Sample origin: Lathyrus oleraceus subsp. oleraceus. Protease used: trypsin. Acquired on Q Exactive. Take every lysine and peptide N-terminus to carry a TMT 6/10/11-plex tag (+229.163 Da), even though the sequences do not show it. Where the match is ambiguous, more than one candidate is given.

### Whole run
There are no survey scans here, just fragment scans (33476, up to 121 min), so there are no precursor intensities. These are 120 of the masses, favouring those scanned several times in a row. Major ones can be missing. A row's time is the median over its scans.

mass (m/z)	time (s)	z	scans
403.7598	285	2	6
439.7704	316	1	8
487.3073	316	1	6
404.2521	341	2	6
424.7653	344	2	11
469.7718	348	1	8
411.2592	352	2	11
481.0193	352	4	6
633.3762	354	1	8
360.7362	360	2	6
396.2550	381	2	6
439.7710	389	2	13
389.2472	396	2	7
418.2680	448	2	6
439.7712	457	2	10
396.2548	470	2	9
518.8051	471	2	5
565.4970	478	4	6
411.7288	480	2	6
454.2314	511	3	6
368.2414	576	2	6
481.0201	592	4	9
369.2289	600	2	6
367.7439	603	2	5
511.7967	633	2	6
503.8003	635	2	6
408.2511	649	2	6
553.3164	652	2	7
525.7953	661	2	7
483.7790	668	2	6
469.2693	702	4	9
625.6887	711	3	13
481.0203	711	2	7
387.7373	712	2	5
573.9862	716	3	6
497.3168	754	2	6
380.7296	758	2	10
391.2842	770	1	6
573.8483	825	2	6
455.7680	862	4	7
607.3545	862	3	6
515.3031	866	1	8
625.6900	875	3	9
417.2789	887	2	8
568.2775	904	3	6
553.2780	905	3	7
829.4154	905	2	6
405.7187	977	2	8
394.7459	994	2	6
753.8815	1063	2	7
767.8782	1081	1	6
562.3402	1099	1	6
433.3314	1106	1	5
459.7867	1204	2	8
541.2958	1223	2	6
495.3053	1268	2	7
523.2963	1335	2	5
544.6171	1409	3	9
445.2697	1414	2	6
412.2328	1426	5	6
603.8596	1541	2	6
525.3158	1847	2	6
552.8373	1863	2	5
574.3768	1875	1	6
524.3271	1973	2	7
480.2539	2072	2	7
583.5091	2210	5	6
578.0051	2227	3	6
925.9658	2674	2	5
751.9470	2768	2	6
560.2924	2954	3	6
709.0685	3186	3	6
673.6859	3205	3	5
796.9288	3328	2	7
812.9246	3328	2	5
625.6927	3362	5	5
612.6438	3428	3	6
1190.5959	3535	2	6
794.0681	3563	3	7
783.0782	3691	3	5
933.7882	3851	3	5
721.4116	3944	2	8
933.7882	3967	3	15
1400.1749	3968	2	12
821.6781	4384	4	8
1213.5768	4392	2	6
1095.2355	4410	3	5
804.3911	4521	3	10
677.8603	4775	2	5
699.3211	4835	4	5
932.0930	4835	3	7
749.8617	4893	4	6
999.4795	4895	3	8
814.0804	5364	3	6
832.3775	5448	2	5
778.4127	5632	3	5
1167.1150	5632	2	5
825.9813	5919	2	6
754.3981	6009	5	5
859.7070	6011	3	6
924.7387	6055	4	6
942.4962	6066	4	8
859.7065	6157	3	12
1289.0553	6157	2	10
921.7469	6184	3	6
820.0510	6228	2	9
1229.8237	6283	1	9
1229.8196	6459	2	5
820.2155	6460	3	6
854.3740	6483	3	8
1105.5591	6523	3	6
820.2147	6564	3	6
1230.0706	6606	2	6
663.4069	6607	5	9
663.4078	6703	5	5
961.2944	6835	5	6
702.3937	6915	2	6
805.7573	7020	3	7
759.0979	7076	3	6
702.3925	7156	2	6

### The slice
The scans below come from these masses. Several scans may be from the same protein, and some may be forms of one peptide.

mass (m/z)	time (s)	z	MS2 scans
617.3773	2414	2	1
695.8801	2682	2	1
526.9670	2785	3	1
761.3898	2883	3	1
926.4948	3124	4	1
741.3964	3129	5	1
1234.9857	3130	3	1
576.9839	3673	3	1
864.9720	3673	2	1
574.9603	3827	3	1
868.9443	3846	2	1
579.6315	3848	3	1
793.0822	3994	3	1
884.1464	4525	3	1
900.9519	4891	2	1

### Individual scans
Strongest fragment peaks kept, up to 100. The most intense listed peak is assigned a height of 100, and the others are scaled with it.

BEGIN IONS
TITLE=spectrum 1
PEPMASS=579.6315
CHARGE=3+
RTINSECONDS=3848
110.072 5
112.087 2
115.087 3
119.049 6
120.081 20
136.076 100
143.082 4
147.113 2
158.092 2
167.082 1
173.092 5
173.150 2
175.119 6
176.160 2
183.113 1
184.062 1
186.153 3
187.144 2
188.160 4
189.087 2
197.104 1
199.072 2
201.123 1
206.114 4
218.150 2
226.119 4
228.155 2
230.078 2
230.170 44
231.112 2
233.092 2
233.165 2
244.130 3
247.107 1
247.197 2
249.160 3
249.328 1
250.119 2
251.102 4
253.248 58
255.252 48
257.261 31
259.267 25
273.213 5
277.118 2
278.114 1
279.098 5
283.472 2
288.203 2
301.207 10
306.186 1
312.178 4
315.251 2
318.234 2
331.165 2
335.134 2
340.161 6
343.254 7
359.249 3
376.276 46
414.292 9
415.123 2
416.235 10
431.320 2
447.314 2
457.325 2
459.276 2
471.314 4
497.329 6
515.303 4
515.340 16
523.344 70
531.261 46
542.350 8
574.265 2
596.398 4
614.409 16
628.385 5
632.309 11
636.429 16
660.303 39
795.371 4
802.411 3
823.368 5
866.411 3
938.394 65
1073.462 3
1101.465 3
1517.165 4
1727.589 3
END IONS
Matched peaks: 120.08 (immonium F), 136.08 (immonium Y), 230.17 (tag ion), 251.10 (internal YD-CO), 273.21 (a1), 279.10 (internal YD), 301.21 (b1), 359.25 (y1-NH3), 376.28 (y1), 416.24 (b2), 523.34 (y2), 531.26 (b3), 632.31 (a4), 636.43 (y3), 660.30 (b4), 795.37 (a5), 823.37 (b5), 938.39 (b6), 1073.46 (a7), 1101.47 (b7)
Likeliest peptide: ADDEYDYLFK, almost certain
From: GTP-binding protein (KIW84_057058, Q08151)

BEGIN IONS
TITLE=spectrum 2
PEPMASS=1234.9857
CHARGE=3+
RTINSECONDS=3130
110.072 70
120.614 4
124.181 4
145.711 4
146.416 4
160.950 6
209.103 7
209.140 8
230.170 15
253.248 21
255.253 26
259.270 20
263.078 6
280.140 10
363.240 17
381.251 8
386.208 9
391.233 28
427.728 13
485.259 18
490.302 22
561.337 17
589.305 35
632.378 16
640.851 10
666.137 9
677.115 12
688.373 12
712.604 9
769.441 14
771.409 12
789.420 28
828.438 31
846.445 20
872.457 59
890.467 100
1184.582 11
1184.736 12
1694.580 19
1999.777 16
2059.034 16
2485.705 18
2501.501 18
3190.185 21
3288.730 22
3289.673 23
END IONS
Matched peaks: 110.07 (immonium H), 230.17 (tag ion), 280.14 (internal AAH), 391.23 (internal PPPV), 490.30 (internal PPPVV), 561.34 (internal PPPVVA), 589.31 (b3), 688.37 (b4), 771.41 (b5-H2O), 789.42 (b5), 828.44 (y5), 872.46 (b6-H2O), 890.47 (b6)
Likeliest peptide: TEEVTTPPPVVAAHVPTETTATTTTIHEGEK, about even
From: Ultraviolet-B-repressible dehydrin-related protein (Q8VYY0), if the peptide is right

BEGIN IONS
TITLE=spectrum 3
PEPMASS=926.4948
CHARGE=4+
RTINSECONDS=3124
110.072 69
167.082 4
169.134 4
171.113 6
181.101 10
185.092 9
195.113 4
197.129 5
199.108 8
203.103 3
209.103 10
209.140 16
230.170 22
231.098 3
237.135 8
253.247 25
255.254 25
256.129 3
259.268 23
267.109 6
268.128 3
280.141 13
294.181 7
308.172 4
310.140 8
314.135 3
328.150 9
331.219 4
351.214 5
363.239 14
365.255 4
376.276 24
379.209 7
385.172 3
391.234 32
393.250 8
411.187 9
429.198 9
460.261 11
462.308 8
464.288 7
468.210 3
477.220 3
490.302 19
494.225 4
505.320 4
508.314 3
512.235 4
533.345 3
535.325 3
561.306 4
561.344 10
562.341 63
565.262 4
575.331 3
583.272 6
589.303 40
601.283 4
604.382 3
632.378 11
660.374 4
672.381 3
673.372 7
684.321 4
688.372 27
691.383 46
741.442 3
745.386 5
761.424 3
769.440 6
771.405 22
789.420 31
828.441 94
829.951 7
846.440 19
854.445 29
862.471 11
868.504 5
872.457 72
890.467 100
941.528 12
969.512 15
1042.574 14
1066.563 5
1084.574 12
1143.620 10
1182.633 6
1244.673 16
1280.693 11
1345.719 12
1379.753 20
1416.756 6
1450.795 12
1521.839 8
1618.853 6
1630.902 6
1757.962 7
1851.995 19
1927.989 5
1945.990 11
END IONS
Matched peaks: 110.07 (immonium H), 169.13 (internal PV-CO), 171.11 (internal VA), 185.09 (internal TT-H2O), 195.11 (internal PP), 197.13 (internal PV), 199.11 (internal TP), 203.10 (internal TT), 209.10 (internal AH), 209.14 (internal HV-CO), 230.17 (tag ion), 231.10 (internal TE), 237.14 (internal HV), 267.11 (internal HE), 280.14 (internal AAH), 294.18 (internal PPV), 308.17 (internal AHV), 310.14 (internal PTE-H2O), 328.15 (internal PTE), 331.22 (b1), 376.28 (y1), 379.21 (internal VAAH), 391.23 (internal PPPV), 393.25 (internal PPVV), 429.20 (internal PTET), 460.26 (b2), 464.29 (internal PPVVA), 490.30 (internal PPPVV), 505.32 (y2), 535.33 (internal PPVVAA), 561.31 (a3), 561.34 (internal PPPVVA), 562.34 (y3), 575.33 (internal PVVAAH), 589.30 (b3), 601.28 (internal PTETTA), 660.37 (a4), 673.37 (y4-H2O), 688.37 (b4), 691.38 (y4), 761.42 (a5), 771.41 (b5-H2O), 789.42 (b5), 828.44 (y5), 829.95 (b14^2), 862.47 (a6), 872.46 (b6-H2O), 890.47 (b6), 941.53 (y6), 969.51 (b7-H2O), 1042.57 (y7), 1066.56 (b8-H2O), 1084.57 (b8), 1143.62 (y8), 1244.67 (y9), 1280.69 (b10), 1345.72 (y10), 1379.75 (b11), 1416.76 (y11), 1450.80 (b12), 1521.84 (b13), 1618.85 (y13), 1757.96 (b15), 1927.99 (y16-H2O), 1945.99 (y16)
Likeliest peptide: TEEVTTPPPVVAAHVPTETTATTTTIHEGEK, almost certain
From: Ultraviolet-B-repressible dehydrin-related protein (Q8VYY0)

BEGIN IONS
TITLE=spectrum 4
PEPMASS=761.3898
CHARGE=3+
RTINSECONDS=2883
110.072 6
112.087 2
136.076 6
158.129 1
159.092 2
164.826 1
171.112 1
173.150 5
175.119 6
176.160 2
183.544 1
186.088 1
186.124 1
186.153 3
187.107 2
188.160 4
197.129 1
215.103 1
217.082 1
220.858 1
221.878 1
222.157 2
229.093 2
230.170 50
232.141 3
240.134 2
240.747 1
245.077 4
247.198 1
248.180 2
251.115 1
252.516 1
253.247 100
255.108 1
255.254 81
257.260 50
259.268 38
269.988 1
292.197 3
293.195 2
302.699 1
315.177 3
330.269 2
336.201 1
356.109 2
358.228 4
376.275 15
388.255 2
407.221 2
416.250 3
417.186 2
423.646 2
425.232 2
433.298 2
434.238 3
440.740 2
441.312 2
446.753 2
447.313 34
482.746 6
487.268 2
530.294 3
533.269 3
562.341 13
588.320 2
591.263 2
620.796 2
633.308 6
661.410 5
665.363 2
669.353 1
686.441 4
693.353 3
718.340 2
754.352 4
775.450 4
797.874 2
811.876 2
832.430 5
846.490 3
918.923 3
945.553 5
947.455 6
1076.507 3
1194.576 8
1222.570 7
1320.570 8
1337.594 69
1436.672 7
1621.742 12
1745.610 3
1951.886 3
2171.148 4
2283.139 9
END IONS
Matched peaks: 112.09 (immonium R-NH3), 136.08 (immonium Y), 159.09 (immonium W), 230.17 (tag ion), 376.28 (y1), 388.26 (a1), 416.25 (b1), 425.23 (b4^2), 447.31 (y2), 482.75 (b5^2), 530.29 (b2), 562.34 (y3), 661.41 (y4), 665.36 (a3), 693.35 (b3), 754.35 (b10^2), 775.45 (y5), 832.43 (b4-NH3), 846.49 (y6), 945.55 (y7), 947.46 (b5-NH3), 1076.51 (b6-NH3), 1194.58 (a7), 1222.57 (b7), 1320.57 (b8-NH3), 1337.59 (b8), 1436.67 (b9), 1621.74 (b11)
Likeliest peptide: WNYRDEEDVANVDAK, almost certain
From: Probable glucan 1,3-alpha-glucosidase (KIW84_051910, A0A9D5AGN1)

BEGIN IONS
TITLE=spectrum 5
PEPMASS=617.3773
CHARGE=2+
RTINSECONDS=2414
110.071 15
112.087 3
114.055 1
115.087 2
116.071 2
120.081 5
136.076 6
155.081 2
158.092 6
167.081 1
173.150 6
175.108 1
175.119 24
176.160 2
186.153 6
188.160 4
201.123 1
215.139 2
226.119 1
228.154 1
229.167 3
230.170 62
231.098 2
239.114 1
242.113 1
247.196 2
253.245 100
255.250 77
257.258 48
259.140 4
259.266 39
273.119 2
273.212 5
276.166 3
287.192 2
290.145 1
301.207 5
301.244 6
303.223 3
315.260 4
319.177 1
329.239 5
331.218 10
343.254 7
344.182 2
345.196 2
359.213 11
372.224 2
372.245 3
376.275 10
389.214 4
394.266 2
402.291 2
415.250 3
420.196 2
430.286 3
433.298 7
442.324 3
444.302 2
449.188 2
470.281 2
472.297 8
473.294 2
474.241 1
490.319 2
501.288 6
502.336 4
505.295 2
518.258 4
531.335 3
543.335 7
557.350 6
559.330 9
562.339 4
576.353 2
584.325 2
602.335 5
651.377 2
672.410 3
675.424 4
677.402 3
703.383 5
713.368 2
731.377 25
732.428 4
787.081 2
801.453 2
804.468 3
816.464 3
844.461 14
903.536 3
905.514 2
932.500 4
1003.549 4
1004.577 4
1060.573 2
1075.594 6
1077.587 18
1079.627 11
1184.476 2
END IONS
Matched peaks: 230.17 (tag ion), 303.22 (a1), 331.22 (b1), 376.28 (y1), 402.29 (a2), 430.29 (b2), 433.30 (y2), 531.34 (a3), 559.33 (b3), 562.34 (y3), 672.41 (b4), 675.42 (y4), 801.45 (b5), 804.47 (y5), 903.54 (y6)
Likeliest peptide: TVELEGK, highly likely
From: GTP-binding protein (KIW84_015915, Q08152)

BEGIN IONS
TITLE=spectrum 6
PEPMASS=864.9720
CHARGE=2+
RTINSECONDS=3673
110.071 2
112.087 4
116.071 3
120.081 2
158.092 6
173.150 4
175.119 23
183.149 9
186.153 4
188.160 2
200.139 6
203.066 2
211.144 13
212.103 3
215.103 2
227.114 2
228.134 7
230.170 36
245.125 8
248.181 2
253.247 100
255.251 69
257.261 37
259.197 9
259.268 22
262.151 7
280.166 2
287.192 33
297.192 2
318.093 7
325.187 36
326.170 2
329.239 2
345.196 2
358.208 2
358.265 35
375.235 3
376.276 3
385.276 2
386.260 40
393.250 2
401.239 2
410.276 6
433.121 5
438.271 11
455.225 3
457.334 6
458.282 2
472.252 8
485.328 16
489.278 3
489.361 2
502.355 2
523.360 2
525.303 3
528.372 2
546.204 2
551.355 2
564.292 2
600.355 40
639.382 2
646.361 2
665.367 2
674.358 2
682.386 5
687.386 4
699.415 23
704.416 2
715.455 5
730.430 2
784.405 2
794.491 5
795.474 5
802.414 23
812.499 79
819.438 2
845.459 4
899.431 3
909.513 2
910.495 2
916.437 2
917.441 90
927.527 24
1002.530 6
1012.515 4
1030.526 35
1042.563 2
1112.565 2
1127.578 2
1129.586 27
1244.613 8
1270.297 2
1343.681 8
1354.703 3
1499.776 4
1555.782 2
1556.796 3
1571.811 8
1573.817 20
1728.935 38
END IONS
Matched peaks: 112.09 (immonium R-NH3), 158.09 (y1-NH3), 175.12 (y1), 183.15 (internal LP-CO), 200.14 (internal LN-CO), 203.07 (internal DS), 211.14 (internal LP), 215.10 (internal VD), 228.13 (internal LN), 230.17 (tag ion), 245.13 (y2-NH3), 259.20 (a1), 262.15 (y2), 287.19 (b1), 318.09 (internal DSD), 325.19 (internal PLN), 326.17 (internal DLP), 358.21 (y3-NH3), 358.27 (a2), 375.24 (y3), 386.26 (b2), 433.12 (internal DSDD), 438.27 (internal LPLN), 457.33 (a3), 472.25 (y4-NH3), 485.33 (b3), 489.28 (y4), 525.30 (internal PLNIS), 600.36 (b4), 682.39 (y6-NH3), 687.39 (b5), 699.42 (y6), 784.41 (b6-H2O), 794.49 (y7-H2O), 795.47 (y7-NH3), 802.41 (b6), 812.50 (y7), 899.43 (b7-H2O), 909.51 (y8-H2O), 910.50 (y8-NH3), 917.44 (b7), 927.53 (y8), 1002.53 (a8), 1012.52 (b8-H2O), 1030.53 (b8), 1112.57 (y10-NH3), 1127.58 (b9), 1129.59 (y10), 1244.61 (y11), 1343.68 (y12), 1354.70 (b11), 1728.94 (precursor)
Likeliest peptide: GVVDSDDLPLNISR, almost certain
From: Heat shock protein 83 (KIW84_033455, A0A9D4Y1D3)

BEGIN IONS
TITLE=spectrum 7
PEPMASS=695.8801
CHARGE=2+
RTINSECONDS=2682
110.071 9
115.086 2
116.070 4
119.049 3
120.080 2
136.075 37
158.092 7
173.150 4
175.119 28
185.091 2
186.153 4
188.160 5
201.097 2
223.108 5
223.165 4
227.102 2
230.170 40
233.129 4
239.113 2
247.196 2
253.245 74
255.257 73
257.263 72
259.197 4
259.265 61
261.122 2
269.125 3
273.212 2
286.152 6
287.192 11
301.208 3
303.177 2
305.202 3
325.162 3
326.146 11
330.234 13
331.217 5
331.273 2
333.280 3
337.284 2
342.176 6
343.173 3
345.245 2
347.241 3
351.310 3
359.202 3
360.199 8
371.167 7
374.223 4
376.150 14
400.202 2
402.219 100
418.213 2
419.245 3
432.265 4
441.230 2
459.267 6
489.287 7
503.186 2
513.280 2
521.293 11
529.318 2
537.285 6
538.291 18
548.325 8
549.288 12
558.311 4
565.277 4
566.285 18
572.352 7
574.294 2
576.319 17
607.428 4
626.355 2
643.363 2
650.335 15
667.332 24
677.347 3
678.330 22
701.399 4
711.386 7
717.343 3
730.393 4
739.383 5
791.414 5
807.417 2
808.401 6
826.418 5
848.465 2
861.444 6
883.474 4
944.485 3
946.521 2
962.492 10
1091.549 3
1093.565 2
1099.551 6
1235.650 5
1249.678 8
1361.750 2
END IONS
Matched peaks: 120.08 (immonium F), 158.09 (y1-NH3), 175.12 (y1), 230.17 (tag ion), 273.21 (a1), 286.15 (y2-H2O), 301.21 (b1), 529.32 (b3), 643.36 (b4), 730.39 (b5)
Likeliest peptide: AVENSPFLER, less likely
From: Heat shock protein 83 (KIW84_033455, A0A9D4Y1D3), if the peptide is right

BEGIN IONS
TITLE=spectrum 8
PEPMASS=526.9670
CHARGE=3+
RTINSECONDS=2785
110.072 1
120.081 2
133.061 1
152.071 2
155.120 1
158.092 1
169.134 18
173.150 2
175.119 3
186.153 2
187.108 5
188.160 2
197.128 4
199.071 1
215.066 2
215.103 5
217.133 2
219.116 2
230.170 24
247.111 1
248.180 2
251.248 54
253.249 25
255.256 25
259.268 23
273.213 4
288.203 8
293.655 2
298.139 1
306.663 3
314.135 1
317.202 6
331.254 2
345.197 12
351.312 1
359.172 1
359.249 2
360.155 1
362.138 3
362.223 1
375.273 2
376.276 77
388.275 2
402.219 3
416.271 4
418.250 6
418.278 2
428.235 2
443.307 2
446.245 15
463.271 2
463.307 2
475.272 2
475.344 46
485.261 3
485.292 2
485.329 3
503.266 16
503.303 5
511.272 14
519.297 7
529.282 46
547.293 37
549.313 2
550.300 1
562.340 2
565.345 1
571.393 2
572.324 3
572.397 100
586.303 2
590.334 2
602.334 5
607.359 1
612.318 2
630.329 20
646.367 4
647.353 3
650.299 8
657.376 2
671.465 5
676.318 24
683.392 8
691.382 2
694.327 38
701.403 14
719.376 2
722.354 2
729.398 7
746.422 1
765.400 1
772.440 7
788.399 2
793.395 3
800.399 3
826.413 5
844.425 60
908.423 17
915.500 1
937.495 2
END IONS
Matched peaks: 169.13 (internal VP-CO), 187.11 (internal VD-CO), 197.13 (internal VP), 215.10 (internal VD), 219.12 (internal M[+15.9949]V-CO), 230.17 (tag ion), 247.11 (internal M[+15.9949]V), 317.20 (a1), 345.20 (b1), 359.25 (y1-NH3), 362.14 (internal M[+15.9949]VD), 376.28 (y1), 418.25 (a2), 428.24 (b2-H2O), 446.25 (b2), 475.34 (y2), 519.30 (a3), 529.28 (b3-H2O), 547.29 (b3), 572.40 (y3), 630.33 (b4-CH4SO), 671.47 (y4), 676.32 (b4-H2O), 694.33 (b4), 729.40 (b5-CH4SO), 765.40 (a5), 793.40 (b5), 844.43 (b6-CH4SO), 908.42 (b6)
Likeliest peptide: DTTM[+15.9949]VDVPVK, almost certain
From: Water stress and hypersensitive response domain-containing protein (KIW84_045346, A0A9D5AWM0)
Likely co-fragmented peptide: SVSSESEPFNLR, charge 3, m/z 527.61; its peaks: 175.12 (y1), 288.20 (y2), 416.27 (b2), 503.30 (b3), 549.31 (y4), 590.33 (b4), 646.37 (y5), 719.38 (b5)

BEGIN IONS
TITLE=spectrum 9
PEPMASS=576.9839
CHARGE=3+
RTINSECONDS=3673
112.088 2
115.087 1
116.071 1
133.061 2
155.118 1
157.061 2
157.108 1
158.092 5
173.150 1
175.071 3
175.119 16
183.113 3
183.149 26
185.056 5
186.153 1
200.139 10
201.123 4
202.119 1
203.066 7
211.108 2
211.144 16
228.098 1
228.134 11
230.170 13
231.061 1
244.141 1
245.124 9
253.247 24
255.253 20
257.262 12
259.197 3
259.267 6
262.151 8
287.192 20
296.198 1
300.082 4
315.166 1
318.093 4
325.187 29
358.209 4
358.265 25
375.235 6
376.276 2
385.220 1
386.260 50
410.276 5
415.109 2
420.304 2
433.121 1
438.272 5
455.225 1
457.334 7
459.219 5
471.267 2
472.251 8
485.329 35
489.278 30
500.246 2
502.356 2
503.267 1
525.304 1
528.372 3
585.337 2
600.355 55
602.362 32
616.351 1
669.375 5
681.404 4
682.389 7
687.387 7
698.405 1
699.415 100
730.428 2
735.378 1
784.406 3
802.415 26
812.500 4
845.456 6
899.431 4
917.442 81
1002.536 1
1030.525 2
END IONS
Same neutral mass as scan 6, at another charge and at about the same time. The peaks in common include scan 6's b7, b8, y1, y2, y3, y4, y6 and y7.
Matched peaks: 112.09 (immonium R-NH3), 157.11 (y1-H2O), 158.09 (y1-NH3), 175.07 (internal DS-CO), 175.12 (y1), 183.11 (internal IS-H2O), 183.15 (internal LP-CO), 185.06 (internal DS-H2O), 200.14 (internal LN-CO), 201.12 (internal IS), 203.07 (internal DS), 211.14 (internal LP), 228.13 (internal LN), 230.17 (tag ion), 231.06 (internal DD), 244.14 (y2-H2O), 245.12 (y2-NH3), 259.20 (a1), 262.15 (y2), 287.19 (b1), 300.08 (internal DSD-H2O), 315.17 (internal NIS), 318.09 (internal DSD), 325.19 (internal PLN), 358.21 (y3-NH3), 358.27 (a2), 375.24 (y3), 386.26 (b2), 433.12 (internal DSDD), 438.27 (internal LPLN), 457.33 (a3), 471.27 (y4-H2O), 472.25 (y4-NH3), 485.33 (b3), 489.28 (y4), 525.30 (internal PLNIS), 585.34 (y5-NH3), 600.36 (b4), 602.36 (y5), 669.38 (b5-H2O), 681.40 (y6-H2O), 682.39 (y6-NH3), 687.39 (b5), 699.42 (y6), 784.41 (b6-H2O), 802.42 (b6), 812.50 (y7), 899.43 (b7-H2O), 917.44 (b7), 1002.54 (a8), 1030.53 (b8)
Likeliest peptide: GVVDSDDLPLNISR, almost certain
From: Heat shock protein 83 (KIW84_033455, A0A9D4Y1D3)

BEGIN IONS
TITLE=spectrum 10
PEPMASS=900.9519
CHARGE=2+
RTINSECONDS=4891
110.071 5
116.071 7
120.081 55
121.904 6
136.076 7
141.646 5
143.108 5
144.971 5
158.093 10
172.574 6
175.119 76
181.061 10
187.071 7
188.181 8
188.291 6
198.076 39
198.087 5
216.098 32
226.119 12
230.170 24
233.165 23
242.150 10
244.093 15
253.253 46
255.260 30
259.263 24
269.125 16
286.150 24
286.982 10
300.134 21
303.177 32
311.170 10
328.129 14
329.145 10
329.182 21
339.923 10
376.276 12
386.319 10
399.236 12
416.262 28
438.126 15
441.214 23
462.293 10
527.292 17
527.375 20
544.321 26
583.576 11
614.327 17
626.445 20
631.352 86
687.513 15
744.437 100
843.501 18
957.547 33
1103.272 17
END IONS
Matched peaks: no assignments
Likeliest peptide: unidentified

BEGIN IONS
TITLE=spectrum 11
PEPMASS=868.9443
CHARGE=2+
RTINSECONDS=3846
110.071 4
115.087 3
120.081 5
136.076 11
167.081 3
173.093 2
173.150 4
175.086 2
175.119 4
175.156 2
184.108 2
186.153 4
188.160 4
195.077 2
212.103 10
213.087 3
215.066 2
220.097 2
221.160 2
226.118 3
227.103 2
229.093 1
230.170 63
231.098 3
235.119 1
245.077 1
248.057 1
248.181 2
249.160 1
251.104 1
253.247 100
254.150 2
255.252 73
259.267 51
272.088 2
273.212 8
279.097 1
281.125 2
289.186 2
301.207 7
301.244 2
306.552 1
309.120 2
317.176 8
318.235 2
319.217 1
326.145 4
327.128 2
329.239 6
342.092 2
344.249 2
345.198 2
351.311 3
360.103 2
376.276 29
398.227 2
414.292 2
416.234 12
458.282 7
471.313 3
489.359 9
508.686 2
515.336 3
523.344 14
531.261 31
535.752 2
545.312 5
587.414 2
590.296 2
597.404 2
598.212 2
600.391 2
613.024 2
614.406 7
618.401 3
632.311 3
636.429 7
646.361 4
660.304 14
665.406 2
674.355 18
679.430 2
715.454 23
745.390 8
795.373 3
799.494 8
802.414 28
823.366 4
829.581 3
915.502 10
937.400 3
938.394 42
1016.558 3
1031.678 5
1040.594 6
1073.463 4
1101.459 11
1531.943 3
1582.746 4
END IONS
Same neutral mass as scan 1, at another charge and at about the same time. The peaks in common include that scan's b3, b4, b5, b6, b7, y1, y2 and y3.
Matched peaks: 120.08 (immonium F), 136.08 (immonium Y), 230.17 (tag ion), 273.21 (a1), 301.21 (b1), 342.09 (internal DDE-H2O), 360.10 (internal DDE), 376.28 (y1), 398.23 (b2-H2O), 416.23 (b2), 523.34 (y2), 531.26 (b3), 632.31 (a4), 636.43 (y3), 660.30 (b4), 795.37 (a5), 799.49 (y4), 823.37 (b5), 938.39 (b6), 1073.46 (a7), 1101.46 (b7)
Likeliest peptide: ADDEYDYLFK, almost certain
From: GTP-binding protein (KIW84_057058, Q08151)

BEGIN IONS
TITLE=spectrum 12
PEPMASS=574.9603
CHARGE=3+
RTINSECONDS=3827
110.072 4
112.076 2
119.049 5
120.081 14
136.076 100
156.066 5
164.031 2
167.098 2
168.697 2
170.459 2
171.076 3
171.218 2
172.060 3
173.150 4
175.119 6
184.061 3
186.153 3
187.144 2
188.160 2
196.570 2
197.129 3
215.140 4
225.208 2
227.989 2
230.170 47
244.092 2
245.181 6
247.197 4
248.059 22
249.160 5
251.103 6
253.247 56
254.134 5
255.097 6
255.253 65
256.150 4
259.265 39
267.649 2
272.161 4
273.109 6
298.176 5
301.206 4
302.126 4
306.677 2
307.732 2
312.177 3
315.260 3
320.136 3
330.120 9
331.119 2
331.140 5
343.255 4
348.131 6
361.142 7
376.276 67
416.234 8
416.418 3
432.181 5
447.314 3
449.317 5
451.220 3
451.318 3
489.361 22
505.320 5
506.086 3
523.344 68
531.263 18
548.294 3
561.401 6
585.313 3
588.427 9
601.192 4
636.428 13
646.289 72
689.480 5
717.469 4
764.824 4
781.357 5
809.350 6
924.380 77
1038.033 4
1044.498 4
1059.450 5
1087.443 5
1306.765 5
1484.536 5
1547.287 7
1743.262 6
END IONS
Matched peaks: 120.08 (immonium F), 136.08 (immonium Y), 230.17 (tag ion), 301.21 (b1), 376.28 (y1), 416.23 (b2), 523.34 (y2), 531.26 (b3), 636.43 (y3), 646.29 (b4), 781.36 (a5), 809.35 (b5), 924.38 (b6), 1059.45 (a7), 1087.44 (b7)
Likeliest peptide: ADDDYDYLFK, almost certain
From: a variant or close relative of GTP-binding protein (KIW84_057058, Q08151)

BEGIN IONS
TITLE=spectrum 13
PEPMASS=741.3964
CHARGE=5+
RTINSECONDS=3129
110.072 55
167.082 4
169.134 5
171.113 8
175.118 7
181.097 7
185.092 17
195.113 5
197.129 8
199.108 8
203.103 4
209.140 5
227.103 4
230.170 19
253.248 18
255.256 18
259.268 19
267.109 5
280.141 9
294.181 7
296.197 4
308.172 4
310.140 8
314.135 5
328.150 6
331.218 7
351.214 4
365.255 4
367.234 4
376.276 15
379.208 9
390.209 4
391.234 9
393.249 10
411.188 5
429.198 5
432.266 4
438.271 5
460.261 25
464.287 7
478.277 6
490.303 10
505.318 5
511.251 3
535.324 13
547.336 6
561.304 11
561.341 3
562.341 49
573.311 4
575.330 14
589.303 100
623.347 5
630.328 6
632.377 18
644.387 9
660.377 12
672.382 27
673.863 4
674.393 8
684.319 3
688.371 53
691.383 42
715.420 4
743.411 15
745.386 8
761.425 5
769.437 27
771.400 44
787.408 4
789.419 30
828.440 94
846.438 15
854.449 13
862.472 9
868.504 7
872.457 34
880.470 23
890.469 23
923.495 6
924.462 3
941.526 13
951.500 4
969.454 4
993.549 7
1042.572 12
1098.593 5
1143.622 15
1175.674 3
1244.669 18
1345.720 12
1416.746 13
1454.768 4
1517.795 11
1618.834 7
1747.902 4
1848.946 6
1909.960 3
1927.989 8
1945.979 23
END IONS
The same neutral mass as scan 3, at another charge and at about the same time. Shared peaks include scan 3's y5, y6, y7, y8, y9, y10, y11 and y16.
Matched peaks: 110.07 (immonium H), 169.13 (internal PV-CO), 171.11 (internal VA), 181.10 (internal TP-H2O), 185.09 (internal TT-H2O), 195.11 (internal PP), 197.13 (internal PV), 199.11 (internal TP), 203.10 (internal TT), 230.17 (tag ion), 267.11 (internal HE), 280.14 (internal AAH), 294.18 (internal PPV), 296.20 (internal PVV), 308.17 (internal AHV), 310.14 (internal PTE-H2O), 328.15 (internal PTE), 331.22 (b1), 367.23 (internal PVVA), 376.28 (y1), 379.21 (internal VAAH), 391.23 (internal PPPV), 393.25 (internal PPVV), 429.20 (internal PTET), 432.27 (a2), 438.27 (internal PVVAA), 460.26 (b2), 464.29 (internal PPVVA), 490.30 (internal PPPVV), 505.32 (y2), 535.32 (internal PPVVAA), 561.30 (a3), 561.34 (internal PPPVVA), 562.34 (y3), 575.33 (internal PVVAAH), 589.30 (b3), 660.38 (a4), 688.37 (b4), 691.38 (y4), 761.43 (a5), 789.42 (b5), 828.44 (y5), 862.47 (a6), 872.46 (b6-H2O), 890.47 (b6), 941.53 (y6), 1042.57 (y7), 1143.62 (y8), 1244.67 (y9), 1345.72 (y10), 1416.75 (y11), 1517.80 (y12), 1747.90 (y14), 1848.95 (y15), 1927.99 (y16-H2O), 1945.98 (y16)
Likeliest peptide: TEEVTTPPPVVAAHVPTETTATTTTIHEGEK, almost certain
From: Ultraviolet-B-repressible dehydrin-related protein (Q8VYY0)

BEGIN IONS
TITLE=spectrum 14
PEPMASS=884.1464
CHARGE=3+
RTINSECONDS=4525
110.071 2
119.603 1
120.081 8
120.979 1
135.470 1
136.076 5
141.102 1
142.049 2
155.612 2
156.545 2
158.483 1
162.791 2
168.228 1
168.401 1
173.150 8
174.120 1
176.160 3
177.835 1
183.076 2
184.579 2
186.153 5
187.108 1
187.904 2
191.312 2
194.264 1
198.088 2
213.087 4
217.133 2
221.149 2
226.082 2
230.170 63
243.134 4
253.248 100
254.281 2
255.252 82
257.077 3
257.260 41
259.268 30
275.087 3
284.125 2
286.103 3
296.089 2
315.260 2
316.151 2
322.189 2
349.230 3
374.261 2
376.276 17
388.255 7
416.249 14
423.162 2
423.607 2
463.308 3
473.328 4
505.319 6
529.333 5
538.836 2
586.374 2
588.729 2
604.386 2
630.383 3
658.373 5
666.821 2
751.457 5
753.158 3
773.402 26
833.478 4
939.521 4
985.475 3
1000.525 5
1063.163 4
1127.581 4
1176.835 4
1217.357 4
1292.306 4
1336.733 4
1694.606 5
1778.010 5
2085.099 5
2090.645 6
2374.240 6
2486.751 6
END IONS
Matched peaks: 120.08 (immonium F), 230.17 (tag ion), 376.28 (y1), 388.26 (a1), 416.25 (b1), 505.32 (y2), 529.33 (b2), 586.37 (y3-H2O), 604.39 (y3), 630.38 (a3), 658.37 (b3), 751.46 (y4), 773.40 (b4), 833.48 (y10^2), 939.52 (y12^2), 985.48 (b6)
Likeliest peptide: WLEDPDAEEVKEFVEK, almost certain
From: Prolyl endopeptidase (KIW84_050379, A0A9D4WH88)

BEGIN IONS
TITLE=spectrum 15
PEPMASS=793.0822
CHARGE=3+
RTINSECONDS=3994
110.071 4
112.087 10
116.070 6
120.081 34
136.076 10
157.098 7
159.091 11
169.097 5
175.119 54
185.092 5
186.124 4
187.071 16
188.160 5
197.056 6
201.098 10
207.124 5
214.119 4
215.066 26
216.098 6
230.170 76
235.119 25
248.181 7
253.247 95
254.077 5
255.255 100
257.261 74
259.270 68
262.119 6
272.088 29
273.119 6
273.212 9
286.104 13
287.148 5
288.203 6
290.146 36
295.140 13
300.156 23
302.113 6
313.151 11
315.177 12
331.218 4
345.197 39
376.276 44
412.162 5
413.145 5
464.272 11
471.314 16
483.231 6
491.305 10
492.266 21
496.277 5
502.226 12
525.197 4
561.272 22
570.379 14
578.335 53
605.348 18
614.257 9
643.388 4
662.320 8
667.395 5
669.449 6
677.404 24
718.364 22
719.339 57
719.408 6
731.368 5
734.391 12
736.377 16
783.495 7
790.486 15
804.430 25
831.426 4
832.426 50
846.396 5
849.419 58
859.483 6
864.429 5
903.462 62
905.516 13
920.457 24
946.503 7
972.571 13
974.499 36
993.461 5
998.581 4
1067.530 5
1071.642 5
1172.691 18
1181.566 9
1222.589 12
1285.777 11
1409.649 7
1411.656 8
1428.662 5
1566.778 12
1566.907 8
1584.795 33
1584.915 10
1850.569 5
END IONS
Matched peaks: 159.09 (immonium W), 230.17 (tag ion), 295.14 (internal PSQ-H2O), 313.15 (internal PSQ), 331.22 (a1), 376.28 (y1), 491.31 (y2), 561.27 (b3), 578.34 (y3), 614.26 (internal PSQWD), 662.32 (b4), 677.40 (y4), 719.34 (b5), 790.49 (y5), 804.43 (a6), 832.43 (b6), 903.46 (b7), 905.52 (y6), 946.50 (a8), 974.50 (b8)
Likeliest peptide: ESDTGLAAPSQWDLVSDK, almost certain
From: 26S proteasome regulatory subunit 7 (KIW84_045619, A0A9D4XKM9)

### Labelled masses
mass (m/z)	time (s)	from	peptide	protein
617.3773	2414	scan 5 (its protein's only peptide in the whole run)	TVELEGK	GTP-binding protein (Q08152) (rests on one peptide)
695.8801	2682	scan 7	AVENSPFLER (only a guess)	Heat shock protein 83 (A0A9D4Y1D3), if the peptide is right
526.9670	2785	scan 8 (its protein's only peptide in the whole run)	DTTM[+15.9949]VDVPVK	Water stress and hypersensitive response domain-containing protein (A0A9D5AWM0) (rests on one peptide)
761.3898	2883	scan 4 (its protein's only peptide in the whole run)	WNYRDEEDVANVDAK	Probable glucan 1,3-alpha-glucosidase (A0A9D5AGN1) (rests on one peptide)
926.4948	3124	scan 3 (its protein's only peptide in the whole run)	TEEVTTPPPVVAAHVPTETTATTTTIHEGEK	Ultraviolet-B-repressible dehydrin-related protein (Q8VYY0) (rests on one peptide)
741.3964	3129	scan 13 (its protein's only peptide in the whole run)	TEEVTTPPPVVAAHVPTETTATTTTIHEGEK	Ultraviolet-B-repressible dehydrin-related protein (Q8VYY0) (rests on one peptide)
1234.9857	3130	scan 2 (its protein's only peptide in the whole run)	TEEVTTPPPVVAAHVPTETTATTTTIHEGEK (uncertain)	Ultraviolet-B-repressible dehydrin-related protein (Q8VYY0), if the peptide is right (rests on one peptide)
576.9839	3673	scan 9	GVVDSDDLPLNISR	Heat shock protein 83 (A0A9D4Y1D3)
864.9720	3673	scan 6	GVVDSDDLPLNISR	Heat shock protein 83 (A0A9D4Y1D3)
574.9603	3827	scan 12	ADDDYDYLFK	a variant or close relative of GTP-binding protein (Q08151)
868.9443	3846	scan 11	ADDEYDYLFK	GTP-binding protein (Q08151)
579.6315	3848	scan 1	ADDEYDYLFK	GTP-binding protein (Q08151)
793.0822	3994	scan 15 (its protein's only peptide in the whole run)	ESDTGLAAPSQWDLVSDK	26S proteasome regulatory subunit 7 (A0A9D4XKM9) (rests on one peptide)
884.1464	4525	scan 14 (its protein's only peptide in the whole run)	WLEDPDAEEVKEFVEK	Prolyl endopeptidase (A0A9D4WH88) (rests on one peptide)
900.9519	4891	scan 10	unknown	-

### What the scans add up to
- Scans 1, 11 and 12: 2 peptides of GTP-binding protein (KIW84_057058, Q08151) or of its close relatives.